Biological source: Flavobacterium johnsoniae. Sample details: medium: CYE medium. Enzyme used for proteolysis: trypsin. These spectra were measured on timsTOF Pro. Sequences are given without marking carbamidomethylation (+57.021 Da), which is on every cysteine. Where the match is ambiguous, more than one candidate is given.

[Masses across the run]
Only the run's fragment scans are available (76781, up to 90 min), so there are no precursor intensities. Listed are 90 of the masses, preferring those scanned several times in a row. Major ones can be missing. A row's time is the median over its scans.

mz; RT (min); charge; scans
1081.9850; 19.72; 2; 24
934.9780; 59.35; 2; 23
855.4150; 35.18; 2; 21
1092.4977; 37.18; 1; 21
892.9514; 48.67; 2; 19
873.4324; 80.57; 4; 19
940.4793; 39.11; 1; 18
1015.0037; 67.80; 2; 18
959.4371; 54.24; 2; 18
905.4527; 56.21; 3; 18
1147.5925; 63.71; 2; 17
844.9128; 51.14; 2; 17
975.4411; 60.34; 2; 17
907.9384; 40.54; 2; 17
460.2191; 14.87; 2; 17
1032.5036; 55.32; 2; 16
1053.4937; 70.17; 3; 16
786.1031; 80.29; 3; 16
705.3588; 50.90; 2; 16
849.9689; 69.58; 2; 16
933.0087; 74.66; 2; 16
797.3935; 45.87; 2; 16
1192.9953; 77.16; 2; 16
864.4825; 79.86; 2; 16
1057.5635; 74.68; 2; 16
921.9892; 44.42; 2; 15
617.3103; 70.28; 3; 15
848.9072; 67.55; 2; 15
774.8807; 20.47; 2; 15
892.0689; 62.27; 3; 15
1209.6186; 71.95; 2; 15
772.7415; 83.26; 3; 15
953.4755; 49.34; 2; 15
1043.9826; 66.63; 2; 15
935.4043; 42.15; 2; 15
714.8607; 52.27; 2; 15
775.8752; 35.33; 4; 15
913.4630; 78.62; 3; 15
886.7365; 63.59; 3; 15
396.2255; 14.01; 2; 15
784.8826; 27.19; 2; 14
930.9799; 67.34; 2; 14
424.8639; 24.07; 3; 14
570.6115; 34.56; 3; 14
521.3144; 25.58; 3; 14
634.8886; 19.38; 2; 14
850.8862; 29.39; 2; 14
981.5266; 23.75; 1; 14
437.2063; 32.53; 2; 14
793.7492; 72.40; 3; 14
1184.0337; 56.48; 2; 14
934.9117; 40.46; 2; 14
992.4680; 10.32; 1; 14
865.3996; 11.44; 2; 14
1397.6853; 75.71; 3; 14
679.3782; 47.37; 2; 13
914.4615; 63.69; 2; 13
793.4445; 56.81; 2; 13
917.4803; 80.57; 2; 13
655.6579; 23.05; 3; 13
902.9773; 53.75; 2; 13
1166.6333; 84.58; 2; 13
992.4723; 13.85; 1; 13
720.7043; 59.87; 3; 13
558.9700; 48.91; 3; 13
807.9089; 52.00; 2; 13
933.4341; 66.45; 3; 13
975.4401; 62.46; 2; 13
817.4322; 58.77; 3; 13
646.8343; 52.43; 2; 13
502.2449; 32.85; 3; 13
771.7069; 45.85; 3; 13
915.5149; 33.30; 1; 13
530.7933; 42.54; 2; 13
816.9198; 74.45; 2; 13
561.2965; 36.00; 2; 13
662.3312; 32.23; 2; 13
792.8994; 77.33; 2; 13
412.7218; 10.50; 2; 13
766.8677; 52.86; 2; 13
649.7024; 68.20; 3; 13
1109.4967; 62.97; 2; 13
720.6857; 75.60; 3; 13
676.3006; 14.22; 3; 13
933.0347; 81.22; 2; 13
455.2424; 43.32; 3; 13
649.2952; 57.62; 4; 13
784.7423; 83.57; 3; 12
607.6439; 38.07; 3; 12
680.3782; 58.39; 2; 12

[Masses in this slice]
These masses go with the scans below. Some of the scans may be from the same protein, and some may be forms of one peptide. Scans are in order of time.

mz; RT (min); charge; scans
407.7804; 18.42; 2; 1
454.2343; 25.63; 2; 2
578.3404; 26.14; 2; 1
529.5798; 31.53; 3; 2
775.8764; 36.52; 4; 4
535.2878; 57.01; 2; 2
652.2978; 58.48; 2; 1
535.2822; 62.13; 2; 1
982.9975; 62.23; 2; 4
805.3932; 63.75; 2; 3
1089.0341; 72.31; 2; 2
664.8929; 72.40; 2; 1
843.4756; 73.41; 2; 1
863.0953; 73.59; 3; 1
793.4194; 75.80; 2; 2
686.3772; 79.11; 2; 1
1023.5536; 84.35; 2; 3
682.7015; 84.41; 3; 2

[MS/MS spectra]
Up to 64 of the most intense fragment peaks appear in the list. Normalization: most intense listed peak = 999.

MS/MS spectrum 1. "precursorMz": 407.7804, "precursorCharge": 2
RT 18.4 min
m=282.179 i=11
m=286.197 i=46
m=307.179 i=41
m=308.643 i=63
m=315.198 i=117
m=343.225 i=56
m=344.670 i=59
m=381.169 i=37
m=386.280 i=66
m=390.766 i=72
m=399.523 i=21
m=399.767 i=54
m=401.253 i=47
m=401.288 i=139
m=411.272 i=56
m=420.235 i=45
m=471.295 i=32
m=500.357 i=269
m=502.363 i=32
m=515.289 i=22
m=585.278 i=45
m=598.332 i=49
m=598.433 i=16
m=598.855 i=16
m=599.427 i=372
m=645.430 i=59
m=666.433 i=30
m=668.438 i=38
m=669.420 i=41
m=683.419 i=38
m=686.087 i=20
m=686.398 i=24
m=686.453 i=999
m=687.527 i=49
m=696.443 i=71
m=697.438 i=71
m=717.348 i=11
Annotated peaks: b3 315.198; y3 401.288; y4 500.357; y5 599.427; y6-H2O 668.438; y6-NH3 669.420; y6 686.453
First choice: KSVVIIR - high, 95%

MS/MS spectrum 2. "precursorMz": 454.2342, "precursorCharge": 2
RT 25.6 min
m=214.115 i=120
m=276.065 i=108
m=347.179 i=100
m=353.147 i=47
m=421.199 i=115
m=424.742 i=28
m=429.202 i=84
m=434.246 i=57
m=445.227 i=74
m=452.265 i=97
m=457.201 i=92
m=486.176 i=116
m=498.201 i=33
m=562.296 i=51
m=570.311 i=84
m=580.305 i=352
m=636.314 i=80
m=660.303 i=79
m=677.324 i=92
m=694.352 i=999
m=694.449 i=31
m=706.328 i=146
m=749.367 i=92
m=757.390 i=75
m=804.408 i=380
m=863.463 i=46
Annotated peaks: b2 214.115; y3-NH3 434.246; precursor-H2O 2+ 445.227; b4 457.201; y4-H2O 562.296; y4 580.305; y5-NH3 677.324; y5 694.352
First choice: NVNEYLR - high, 95%

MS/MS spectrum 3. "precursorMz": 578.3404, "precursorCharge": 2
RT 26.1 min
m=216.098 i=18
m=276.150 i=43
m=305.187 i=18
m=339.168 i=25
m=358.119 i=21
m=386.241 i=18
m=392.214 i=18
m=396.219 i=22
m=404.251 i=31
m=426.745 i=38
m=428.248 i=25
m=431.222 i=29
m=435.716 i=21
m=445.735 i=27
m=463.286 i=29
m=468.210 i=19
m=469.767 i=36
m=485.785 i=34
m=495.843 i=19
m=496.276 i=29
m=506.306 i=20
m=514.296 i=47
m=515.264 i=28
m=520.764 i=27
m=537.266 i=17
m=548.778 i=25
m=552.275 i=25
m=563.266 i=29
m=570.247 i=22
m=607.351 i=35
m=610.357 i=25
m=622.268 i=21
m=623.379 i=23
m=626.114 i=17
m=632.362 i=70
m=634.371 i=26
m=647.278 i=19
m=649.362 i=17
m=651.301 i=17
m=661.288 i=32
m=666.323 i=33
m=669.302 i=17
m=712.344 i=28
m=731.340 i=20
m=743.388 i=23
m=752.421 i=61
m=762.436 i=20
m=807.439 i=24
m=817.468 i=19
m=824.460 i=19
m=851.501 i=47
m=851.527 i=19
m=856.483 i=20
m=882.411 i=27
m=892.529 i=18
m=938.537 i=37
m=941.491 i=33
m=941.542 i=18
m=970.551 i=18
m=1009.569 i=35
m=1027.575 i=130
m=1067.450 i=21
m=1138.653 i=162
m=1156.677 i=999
Annotated peaks: y3 305.187; y4-H2O 386.241; y4 404.251; y8-H2O 2+ 428.248; b9 2+ 469.767; y9 2+ 485.785; b10-H2O 2+ 496.276; b5-H2O 506.306; y10 2+ 514.296; b6 623.379; y6 632.362; y7-NH3 743.388; b7 752.421; b8 851.501; y8-NH3 856.483; b9 938.537; y9 970.551; b10 1009.569; y10 1027.575
First choice: KGPLQVEVSAK - very high, 99%

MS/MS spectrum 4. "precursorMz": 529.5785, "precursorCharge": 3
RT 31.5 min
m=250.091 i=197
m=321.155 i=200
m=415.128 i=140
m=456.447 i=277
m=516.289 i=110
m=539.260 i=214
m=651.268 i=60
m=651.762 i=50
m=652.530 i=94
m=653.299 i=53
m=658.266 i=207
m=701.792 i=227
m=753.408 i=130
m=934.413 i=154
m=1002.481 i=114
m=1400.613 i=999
Annotated peaks: y2-NH3 321.155; y4 539.260; y10 2+ 651.268; y5 653.299; b8 934.413; y11 1400.613
First choice: SVVDRFDDNSNYR - high, 90%

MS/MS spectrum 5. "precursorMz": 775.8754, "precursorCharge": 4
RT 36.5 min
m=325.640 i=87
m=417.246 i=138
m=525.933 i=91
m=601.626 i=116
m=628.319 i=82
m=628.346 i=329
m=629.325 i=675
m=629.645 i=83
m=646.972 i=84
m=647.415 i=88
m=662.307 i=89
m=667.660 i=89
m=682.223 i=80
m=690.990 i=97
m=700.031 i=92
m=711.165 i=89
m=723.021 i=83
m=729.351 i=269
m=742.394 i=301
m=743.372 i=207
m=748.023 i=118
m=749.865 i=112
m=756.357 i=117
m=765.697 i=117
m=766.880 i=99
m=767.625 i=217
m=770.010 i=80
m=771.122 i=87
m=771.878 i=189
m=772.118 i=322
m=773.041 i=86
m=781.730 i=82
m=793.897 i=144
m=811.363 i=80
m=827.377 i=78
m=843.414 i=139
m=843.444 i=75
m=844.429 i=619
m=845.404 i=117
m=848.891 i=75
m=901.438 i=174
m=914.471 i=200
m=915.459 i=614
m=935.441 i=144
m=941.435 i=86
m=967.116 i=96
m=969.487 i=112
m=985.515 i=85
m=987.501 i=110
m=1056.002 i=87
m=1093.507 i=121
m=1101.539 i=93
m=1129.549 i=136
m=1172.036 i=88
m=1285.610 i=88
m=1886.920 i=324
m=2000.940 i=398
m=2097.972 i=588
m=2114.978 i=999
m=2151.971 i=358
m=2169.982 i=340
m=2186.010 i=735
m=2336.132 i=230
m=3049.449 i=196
Annotated peaks: y4 417.246; y6 628.346; b17 3+ 629.645; b18 3+ 667.660; b20 3+ 729.351; y7 742.394; precursor-H2O 4+ 771.122; b14 2+ 793.897; b15 2+ 843.414; y8 843.444; y9 914.471; b17-NH3 2+ 935.441; y10 985.515; b20 2+ 1093.507; b17 1886.920; b18 2000.940; b19-NH3 2097.972; b19 2114.978; b20 2186.010
First choice: TTAQIHTNYRDGLDVNSNNAATNPNGVNK selected as M+1 - high, 90%

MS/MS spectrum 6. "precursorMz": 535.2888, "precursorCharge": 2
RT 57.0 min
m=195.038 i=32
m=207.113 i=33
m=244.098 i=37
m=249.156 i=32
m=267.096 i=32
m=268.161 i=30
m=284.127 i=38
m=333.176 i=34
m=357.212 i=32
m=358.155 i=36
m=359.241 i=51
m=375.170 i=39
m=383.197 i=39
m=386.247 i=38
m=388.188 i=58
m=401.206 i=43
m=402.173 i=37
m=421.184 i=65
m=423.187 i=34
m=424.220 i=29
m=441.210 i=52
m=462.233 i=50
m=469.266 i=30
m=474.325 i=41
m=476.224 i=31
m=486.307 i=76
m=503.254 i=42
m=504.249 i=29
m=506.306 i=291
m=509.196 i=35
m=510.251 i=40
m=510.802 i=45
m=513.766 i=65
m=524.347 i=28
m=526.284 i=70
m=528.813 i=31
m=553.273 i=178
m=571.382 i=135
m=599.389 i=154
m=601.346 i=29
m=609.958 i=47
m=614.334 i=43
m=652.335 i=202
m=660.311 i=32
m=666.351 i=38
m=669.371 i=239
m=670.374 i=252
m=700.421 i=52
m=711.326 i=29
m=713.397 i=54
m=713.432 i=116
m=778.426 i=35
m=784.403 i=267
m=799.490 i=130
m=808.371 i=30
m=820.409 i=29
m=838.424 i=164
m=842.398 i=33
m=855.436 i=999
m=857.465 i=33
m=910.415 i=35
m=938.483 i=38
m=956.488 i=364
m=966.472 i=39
Annotated peaks: b3-H2O 268.161; y3 359.241; b4-H2O 383.197; b4 401.206; internal YFI 424.220; y4 506.306; precursor-H2O 2+ 526.284; y5-NH3 652.335; y5 669.371; b6 711.326; y6 784.403; y7-NH3 838.424; y7 855.436; y8-H2O 938.483; y8 956.488
First choice: LTADYFIAR - very high, 99%

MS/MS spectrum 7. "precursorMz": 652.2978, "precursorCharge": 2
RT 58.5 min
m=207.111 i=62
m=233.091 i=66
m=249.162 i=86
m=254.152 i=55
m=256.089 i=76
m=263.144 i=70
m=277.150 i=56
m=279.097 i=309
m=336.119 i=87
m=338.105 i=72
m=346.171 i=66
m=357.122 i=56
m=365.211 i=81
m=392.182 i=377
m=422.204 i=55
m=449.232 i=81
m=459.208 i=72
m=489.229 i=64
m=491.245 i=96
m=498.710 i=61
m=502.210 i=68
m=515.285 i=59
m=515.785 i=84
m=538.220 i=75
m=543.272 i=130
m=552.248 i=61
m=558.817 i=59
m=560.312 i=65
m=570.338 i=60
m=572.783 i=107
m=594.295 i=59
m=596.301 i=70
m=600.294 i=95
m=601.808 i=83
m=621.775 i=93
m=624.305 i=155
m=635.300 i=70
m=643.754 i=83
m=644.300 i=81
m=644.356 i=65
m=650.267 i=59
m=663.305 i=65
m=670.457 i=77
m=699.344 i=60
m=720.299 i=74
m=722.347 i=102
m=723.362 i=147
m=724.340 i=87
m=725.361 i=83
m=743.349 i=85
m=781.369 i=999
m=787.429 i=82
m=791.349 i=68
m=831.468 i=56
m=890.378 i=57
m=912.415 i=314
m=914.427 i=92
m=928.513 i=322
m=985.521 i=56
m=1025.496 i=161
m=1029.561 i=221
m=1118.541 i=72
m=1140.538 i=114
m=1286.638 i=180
Annotated peaks: b2 279.097; b3 392.182; y6 724.340; y7 781.369; y8 912.415; y9 1025.496; y10 1140.538
First choice: YDLMGTEEFAK - very high, 99%

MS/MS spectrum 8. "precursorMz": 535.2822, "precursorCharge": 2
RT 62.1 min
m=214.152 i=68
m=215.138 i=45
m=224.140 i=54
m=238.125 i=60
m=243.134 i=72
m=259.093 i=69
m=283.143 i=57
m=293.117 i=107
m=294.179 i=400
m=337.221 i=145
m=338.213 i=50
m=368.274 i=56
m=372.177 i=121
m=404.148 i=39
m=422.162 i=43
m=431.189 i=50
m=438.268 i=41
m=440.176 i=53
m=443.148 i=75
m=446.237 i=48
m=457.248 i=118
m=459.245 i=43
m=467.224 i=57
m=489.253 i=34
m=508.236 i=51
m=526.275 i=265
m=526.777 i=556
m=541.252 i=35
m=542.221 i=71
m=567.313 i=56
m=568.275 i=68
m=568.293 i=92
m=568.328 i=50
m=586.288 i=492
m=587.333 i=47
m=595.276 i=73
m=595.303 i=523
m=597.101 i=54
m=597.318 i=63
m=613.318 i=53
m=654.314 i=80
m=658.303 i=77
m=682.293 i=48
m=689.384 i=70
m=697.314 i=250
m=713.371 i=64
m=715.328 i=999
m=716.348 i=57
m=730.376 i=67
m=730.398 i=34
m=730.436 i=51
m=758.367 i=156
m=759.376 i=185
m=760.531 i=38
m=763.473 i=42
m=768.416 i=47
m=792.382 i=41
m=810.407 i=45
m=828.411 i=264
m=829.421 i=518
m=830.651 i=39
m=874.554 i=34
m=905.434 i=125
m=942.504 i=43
Annotated peaks: a2 214.152; internal LE-CO 215.138; b2-H2O 224.140; internal LE 243.134; internal EE 259.093; y2 294.179; b3-H2O 337.221; b3-NH3 338.213; internal LEE 372.177; y3 457.248; precursor-H2O 2+ 526.275; y4-H2O 568.275; y4 586.288; b5-H2O 595.303; b5 613.318; y5-H2O 697.314; y5 715.328; b6-H2O 758.367; y6-H2O 810.407; y6 828.411; b7-H2O 905.434
First choice: QLLEEYFK - very high, 99%

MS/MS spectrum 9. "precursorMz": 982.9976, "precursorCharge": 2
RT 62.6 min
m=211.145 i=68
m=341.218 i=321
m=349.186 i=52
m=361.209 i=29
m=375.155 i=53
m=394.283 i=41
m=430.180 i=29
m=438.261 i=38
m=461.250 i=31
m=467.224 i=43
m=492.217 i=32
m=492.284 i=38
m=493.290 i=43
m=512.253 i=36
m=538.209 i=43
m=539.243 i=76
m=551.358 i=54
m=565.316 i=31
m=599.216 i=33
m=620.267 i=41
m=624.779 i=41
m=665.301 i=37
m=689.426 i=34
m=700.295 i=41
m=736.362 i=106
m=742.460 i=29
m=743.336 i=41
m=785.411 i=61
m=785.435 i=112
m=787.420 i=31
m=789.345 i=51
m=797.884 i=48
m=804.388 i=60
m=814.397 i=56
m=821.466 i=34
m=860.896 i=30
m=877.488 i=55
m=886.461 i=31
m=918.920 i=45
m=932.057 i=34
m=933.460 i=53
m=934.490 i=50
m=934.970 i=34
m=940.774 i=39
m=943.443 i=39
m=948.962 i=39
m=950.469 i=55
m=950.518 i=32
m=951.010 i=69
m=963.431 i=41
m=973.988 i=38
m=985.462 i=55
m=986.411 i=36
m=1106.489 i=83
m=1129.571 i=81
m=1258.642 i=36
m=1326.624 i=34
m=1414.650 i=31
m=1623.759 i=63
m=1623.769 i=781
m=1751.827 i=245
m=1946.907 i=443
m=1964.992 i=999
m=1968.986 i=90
Annotated peaks: nothing assigned
First choice: unidentified
Part of the spectrum fits: VLQPLSM(+15.99)TENVNNFDVK, charge 2, m/z 982.49; its peaks: b3 341.218; y3 361.209; b5 551.358; y6 736.362; y14 1623.769; y15 1751.827

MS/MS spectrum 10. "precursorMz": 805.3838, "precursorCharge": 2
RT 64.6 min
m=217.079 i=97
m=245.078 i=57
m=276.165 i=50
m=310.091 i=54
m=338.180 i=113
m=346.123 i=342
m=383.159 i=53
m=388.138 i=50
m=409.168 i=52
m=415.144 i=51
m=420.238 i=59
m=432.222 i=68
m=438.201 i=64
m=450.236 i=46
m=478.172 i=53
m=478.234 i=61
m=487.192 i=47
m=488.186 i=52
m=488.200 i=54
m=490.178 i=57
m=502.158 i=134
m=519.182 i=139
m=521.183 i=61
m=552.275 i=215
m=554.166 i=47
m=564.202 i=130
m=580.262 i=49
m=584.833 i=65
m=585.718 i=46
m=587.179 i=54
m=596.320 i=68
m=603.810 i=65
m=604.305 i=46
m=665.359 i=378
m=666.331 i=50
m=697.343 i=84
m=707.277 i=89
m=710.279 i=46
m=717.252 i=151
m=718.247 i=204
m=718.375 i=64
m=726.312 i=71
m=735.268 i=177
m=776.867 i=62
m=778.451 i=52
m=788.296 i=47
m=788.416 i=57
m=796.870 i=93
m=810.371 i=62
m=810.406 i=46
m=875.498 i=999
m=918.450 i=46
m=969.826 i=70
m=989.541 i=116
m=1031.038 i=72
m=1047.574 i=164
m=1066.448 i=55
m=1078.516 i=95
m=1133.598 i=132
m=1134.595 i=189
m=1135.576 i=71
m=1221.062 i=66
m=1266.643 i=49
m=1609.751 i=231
Annotated peaks: b2 217.079; internal DE 245.078; y2 338.180; b3 346.123; y4 552.275; b5 564.202; y5 665.359; y12 2+ 697.343; b7-H2O 717.252; b7-NH3 718.247; b7 735.268; y6 778.451; precursor-NH3 2+ 796.870; y7 875.498; y8 989.541; y10 1133.598; precursor 1609.751
First choice: TDEMSGNPIIDVYR - very high, 99%

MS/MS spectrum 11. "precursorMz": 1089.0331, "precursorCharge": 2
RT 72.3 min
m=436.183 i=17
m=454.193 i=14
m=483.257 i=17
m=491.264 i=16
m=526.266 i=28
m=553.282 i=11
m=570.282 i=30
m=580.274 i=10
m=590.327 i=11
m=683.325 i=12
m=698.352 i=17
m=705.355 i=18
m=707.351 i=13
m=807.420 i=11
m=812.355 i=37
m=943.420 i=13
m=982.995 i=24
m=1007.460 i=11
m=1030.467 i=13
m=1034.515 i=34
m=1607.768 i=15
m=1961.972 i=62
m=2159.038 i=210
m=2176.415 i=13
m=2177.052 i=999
Annotated peaks: b5-NH3 454.193; y4 491.264; b6 570.282; y5 590.327; b7 698.352; y6 705.355; b8-NH3 812.355; b9 943.420; b10 1030.467; y9 1034.515; y14 1607.768; y18 1961.972; precursor 2177.052
First choice: QSPTGVQMNSIDLTDVNVMK - high, 90%

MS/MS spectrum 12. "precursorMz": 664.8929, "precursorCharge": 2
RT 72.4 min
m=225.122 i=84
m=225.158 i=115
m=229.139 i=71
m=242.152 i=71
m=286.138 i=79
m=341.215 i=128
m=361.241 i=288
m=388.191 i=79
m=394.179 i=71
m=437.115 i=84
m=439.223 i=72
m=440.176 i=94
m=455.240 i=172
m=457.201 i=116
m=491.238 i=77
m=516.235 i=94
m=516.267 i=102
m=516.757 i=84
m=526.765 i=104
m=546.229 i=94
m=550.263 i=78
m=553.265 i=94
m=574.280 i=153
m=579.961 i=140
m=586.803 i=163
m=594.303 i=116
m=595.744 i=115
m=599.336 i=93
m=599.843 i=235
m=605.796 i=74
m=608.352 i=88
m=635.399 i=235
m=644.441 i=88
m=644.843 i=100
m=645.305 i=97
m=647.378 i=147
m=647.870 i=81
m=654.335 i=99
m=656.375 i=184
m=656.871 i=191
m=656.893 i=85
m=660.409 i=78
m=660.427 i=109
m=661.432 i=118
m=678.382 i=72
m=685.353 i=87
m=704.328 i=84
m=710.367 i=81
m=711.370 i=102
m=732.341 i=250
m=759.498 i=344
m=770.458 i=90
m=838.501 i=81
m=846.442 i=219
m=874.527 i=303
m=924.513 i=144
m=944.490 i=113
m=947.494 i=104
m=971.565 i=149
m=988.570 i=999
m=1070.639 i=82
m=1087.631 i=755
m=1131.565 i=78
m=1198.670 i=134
Annotated peaks: b2-NH3 225.122; b2 242.152; b3 341.215; y3 361.241; internal QVND 457.201; b5-NH3 553.265; y11-H2O 2+ 599.336; y11-NH3 2+ 599.843; y11 2+ 608.352; precursor-NH3 2+ 656.375; precursor-NH3 2+ 13C 656.871; y6 660.427; y7 759.498; y8 874.527; y9 988.570; y10 1087.631; y11-NH3 1198.670
First choice: LQVNDVLSVTIK - very high, 99%

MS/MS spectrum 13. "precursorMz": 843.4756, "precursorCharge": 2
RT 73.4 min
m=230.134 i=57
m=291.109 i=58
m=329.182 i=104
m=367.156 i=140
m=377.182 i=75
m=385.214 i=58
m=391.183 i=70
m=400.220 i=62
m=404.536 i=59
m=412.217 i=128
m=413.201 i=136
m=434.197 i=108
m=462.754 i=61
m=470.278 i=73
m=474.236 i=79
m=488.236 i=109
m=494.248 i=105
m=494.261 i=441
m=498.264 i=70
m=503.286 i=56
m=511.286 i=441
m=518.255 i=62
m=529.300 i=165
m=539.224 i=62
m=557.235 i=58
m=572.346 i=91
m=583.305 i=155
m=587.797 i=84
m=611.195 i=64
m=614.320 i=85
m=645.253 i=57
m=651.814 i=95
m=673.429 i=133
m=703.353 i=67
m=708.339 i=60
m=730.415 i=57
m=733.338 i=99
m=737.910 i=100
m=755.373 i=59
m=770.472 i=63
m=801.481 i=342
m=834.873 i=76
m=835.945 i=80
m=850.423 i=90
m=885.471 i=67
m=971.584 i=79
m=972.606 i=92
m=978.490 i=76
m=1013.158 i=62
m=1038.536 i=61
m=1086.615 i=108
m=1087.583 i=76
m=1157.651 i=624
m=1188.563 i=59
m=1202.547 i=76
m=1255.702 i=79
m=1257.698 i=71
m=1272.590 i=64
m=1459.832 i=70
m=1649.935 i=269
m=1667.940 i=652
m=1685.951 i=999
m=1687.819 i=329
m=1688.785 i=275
Annotated peaks: b3 329.182; b4-H2O 412.217; b4-NH3 413.201; b5-H2O 511.286; b5 529.300; b6-NH3 583.305; y7 673.429; y8 801.481; b9 885.471; y10 971.584; y11 1086.615; y12 1157.651; precursor 1685.951
First choice: QVTTVADGLQGLVTGVK - high, 90%

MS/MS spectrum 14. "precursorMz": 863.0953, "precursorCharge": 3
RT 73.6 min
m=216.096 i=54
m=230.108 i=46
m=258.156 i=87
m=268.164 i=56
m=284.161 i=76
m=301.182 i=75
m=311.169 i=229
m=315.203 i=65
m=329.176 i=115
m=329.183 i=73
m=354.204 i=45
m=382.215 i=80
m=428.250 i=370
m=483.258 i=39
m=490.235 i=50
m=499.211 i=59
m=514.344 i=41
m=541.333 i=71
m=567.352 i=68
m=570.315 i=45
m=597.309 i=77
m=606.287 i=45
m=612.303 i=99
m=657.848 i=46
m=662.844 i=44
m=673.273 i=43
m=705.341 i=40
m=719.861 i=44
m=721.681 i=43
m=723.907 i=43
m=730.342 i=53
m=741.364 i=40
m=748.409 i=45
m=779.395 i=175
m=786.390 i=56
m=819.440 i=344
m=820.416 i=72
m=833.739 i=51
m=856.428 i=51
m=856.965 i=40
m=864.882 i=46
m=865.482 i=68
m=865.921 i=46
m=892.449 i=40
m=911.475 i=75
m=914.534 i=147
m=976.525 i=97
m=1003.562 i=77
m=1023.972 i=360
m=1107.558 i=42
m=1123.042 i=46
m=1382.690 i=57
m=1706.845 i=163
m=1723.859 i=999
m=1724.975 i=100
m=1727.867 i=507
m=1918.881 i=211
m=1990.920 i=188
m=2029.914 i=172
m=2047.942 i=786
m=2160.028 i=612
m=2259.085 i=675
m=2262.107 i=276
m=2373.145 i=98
Annotated peaks: b2 216.096; a3 301.182; b3-H2O 311.169; b3 329.183; b4 428.250; b5 541.333; y11-NH3 2+ 662.844; y12-NH3 2+ 719.861; y8 976.525; y18 2+ 1023.972; y16 1918.881; y18-NH3 2029.914; y19 2160.028; y20 2259.085
First choice: NTIVIGASCDTNEVHFAWLNTPK - high, 90%

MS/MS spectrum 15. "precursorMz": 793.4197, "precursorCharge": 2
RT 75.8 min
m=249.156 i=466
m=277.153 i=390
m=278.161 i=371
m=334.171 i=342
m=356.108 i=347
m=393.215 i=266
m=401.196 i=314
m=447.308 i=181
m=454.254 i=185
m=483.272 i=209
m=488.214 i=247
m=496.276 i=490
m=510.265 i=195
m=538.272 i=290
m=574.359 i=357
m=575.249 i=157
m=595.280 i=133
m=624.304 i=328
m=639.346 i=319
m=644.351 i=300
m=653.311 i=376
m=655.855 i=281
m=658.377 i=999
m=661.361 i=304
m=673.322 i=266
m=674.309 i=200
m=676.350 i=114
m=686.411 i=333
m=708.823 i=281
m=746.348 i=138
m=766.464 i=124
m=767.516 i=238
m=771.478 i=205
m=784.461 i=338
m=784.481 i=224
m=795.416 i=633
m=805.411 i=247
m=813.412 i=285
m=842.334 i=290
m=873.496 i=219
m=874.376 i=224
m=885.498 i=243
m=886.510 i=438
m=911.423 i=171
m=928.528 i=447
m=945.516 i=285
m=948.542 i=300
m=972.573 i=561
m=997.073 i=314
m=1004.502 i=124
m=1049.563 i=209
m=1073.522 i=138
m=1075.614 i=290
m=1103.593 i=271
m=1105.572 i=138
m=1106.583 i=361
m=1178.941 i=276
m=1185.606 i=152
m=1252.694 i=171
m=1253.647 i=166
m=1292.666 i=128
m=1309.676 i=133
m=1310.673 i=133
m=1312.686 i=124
Annotated peaks: a2 249.156; b2 277.153; b3 334.171; a5 510.265; b5 538.272; y6 658.377; y8 885.498; b8-NH3 911.423; y10 1105.572; y12-NH3 1292.666; y12 1309.676; y12 13C 1310.673
First choice: YIGFGYNLPDSVLK - high, 90%

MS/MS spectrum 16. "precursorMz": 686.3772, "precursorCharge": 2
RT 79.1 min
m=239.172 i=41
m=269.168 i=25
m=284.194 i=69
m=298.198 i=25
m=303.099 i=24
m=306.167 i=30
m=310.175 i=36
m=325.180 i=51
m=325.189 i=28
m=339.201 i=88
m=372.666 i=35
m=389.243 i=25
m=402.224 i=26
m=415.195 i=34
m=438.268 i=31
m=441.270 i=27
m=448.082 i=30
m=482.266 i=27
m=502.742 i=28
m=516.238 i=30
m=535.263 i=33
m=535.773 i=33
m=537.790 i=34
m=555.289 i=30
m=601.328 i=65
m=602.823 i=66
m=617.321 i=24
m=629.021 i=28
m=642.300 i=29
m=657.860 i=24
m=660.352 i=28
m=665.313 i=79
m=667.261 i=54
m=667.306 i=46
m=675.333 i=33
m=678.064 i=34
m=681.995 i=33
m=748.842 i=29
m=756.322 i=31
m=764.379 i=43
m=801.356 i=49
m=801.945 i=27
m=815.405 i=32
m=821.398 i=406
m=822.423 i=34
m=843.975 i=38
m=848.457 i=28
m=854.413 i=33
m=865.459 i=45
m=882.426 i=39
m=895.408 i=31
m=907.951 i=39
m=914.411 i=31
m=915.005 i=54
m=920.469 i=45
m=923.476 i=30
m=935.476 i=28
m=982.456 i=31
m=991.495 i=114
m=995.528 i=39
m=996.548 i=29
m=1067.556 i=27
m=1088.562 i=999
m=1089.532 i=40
Annotated peaks: b3 284.194; internal PAVG 325.189; y3-NH3 402.224; y10-H2O 2+ 535.773; y11 2+ 601.328; y5 665.313; y6 764.379; y7 821.398; y8 920.469; y9 991.495; y10 1088.562
First choice: VALPAVGVMDMLR - very high, 99%

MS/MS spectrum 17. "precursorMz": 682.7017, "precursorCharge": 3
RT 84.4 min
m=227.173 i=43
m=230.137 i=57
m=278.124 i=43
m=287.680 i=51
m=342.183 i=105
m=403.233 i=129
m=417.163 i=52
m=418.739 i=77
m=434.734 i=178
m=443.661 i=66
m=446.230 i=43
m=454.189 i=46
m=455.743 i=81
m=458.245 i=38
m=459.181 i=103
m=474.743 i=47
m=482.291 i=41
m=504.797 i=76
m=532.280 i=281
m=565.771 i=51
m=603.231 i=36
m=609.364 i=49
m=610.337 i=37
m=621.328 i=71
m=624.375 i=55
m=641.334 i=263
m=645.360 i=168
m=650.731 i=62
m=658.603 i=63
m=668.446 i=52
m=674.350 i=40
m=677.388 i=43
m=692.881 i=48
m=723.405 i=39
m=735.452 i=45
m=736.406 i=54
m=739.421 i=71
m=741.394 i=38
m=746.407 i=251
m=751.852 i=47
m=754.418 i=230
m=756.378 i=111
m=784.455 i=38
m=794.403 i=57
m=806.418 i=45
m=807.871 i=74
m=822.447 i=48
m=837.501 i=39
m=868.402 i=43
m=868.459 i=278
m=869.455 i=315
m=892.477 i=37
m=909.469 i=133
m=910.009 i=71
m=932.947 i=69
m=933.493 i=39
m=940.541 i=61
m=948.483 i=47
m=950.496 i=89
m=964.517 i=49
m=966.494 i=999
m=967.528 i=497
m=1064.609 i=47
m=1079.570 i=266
Annotated peaks: b3 342.183; y3 403.233; y7-H2O 2+ 446.230; y8-H2O 2+ 474.743; y4 532.280; b6 641.334; y5 645.360; b7-H2O 736.406; y6 746.407; b7 754.418; b8 868.459; y7 909.469; y8-H2O 948.483; b9-NH3 950.496; y8 966.494; b9 967.528; y9 1079.570
First choice: MPILGEINVIGYTLEEVR - very high, 99%

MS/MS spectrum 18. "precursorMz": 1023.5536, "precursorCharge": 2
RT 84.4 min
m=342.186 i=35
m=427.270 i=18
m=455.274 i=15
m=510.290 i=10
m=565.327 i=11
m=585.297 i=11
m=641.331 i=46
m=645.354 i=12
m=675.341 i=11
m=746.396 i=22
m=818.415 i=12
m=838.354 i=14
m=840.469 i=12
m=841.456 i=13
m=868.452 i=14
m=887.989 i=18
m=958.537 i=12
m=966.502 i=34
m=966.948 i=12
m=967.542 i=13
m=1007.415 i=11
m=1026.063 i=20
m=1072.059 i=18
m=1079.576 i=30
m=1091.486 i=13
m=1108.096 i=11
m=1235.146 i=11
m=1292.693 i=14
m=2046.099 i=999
Same neutral mass as scan 17, in a different charge state and at about the same time. Recurring here: scan 17's b3, b6, b8, b9, y5, y6, y8 and y9.
Annotated peaks: b3 342.186; b4 455.274; b6 641.331; y5 645.354; y6 746.396; a8 840.469; b8 868.452; y8 966.502; b9 967.542; y9 1079.576; y11 1292.693; precursor 2046.099
First choice: MPILGEINVIGYTLEEVR - very high, 99%

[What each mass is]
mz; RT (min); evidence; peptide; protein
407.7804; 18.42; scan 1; KSVVIIR; wza
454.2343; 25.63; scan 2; NVNEYLR; Thioredoxin peroxidase (A0A1M5Q1A2)
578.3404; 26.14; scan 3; KGPLQVEVSAK; SusC-like TonB-dependent receptor (A5FIC3)
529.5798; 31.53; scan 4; SVVDRFDDNSNYR; SusC-like TonB-dependent receptor (A5FIC3)
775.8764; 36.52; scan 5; TTAQIHTNYRDGLDVNSNNAATNPNGVNK selected as M+1; Outer membrane protein beta-barrel domain-containing protein (A5FKD0)
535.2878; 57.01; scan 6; LTADYFIAR; SusC-like TonB-dependent receptor (A5FIC3)
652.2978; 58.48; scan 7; YDLMGTEEFAK; SusC-like TonB-dependent receptor (A5FIC3)
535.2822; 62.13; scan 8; QLLEEYFK; wza
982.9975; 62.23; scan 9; unassigned; -
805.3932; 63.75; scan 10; TDEMSGNPIIDVYR; SusC-like TonB-dependent receptor (A5FIC3)
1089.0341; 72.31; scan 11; QSPTGVQMNSIDLTDVNVMK; wza
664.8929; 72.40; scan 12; LQVNDVLSVTIK; wza
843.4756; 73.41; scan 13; QVTTVADGLQGLVTGVK; SusC-like TonB-dependent receptor (A5FIC3)
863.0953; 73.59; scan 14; NTIVIGASCDTNEVHFAWLNTPK; Thioredoxin peroxidase (A0A1M5Q1A2)
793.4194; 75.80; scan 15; YIGFGYNLPDSVLK; SusC-like TonB-dependent receptor (A5FIC3)
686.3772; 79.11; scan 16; VALPAVGVMDMLR; prolyl oligopeptidase (A0A1M5GZK3)
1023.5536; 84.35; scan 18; MPILGEINVIGYTLEEVR; wza
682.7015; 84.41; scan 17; MPILGEINVIGYTLEEVR; wza

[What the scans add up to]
- Scans 1, 8, 11, 12, 17 and 18: 5 peptides of Wza (wza, A5FN23). These scans cover residues 51-62, 102-119, 125-132 and 186-212 of its 263 residues.
- Scans 2 and 14: 2 peptides of Thioredoxin peroxidase (SAMN05444388_106147, A0A1M5Q1A2). These scans cover residues 69-91 and 166-172 of its 212 residues.
- Scans 3, 4, 6, 7, 10, 13 and 15: 7 peptides of SusC-like TonB-dependent receptor (Fjoh_2020, A5FIC3). These scans cover residues 141-157, 236-246, 255-265, 362-375, 686-694, 875-887 and 931-944 of its 1005 residues.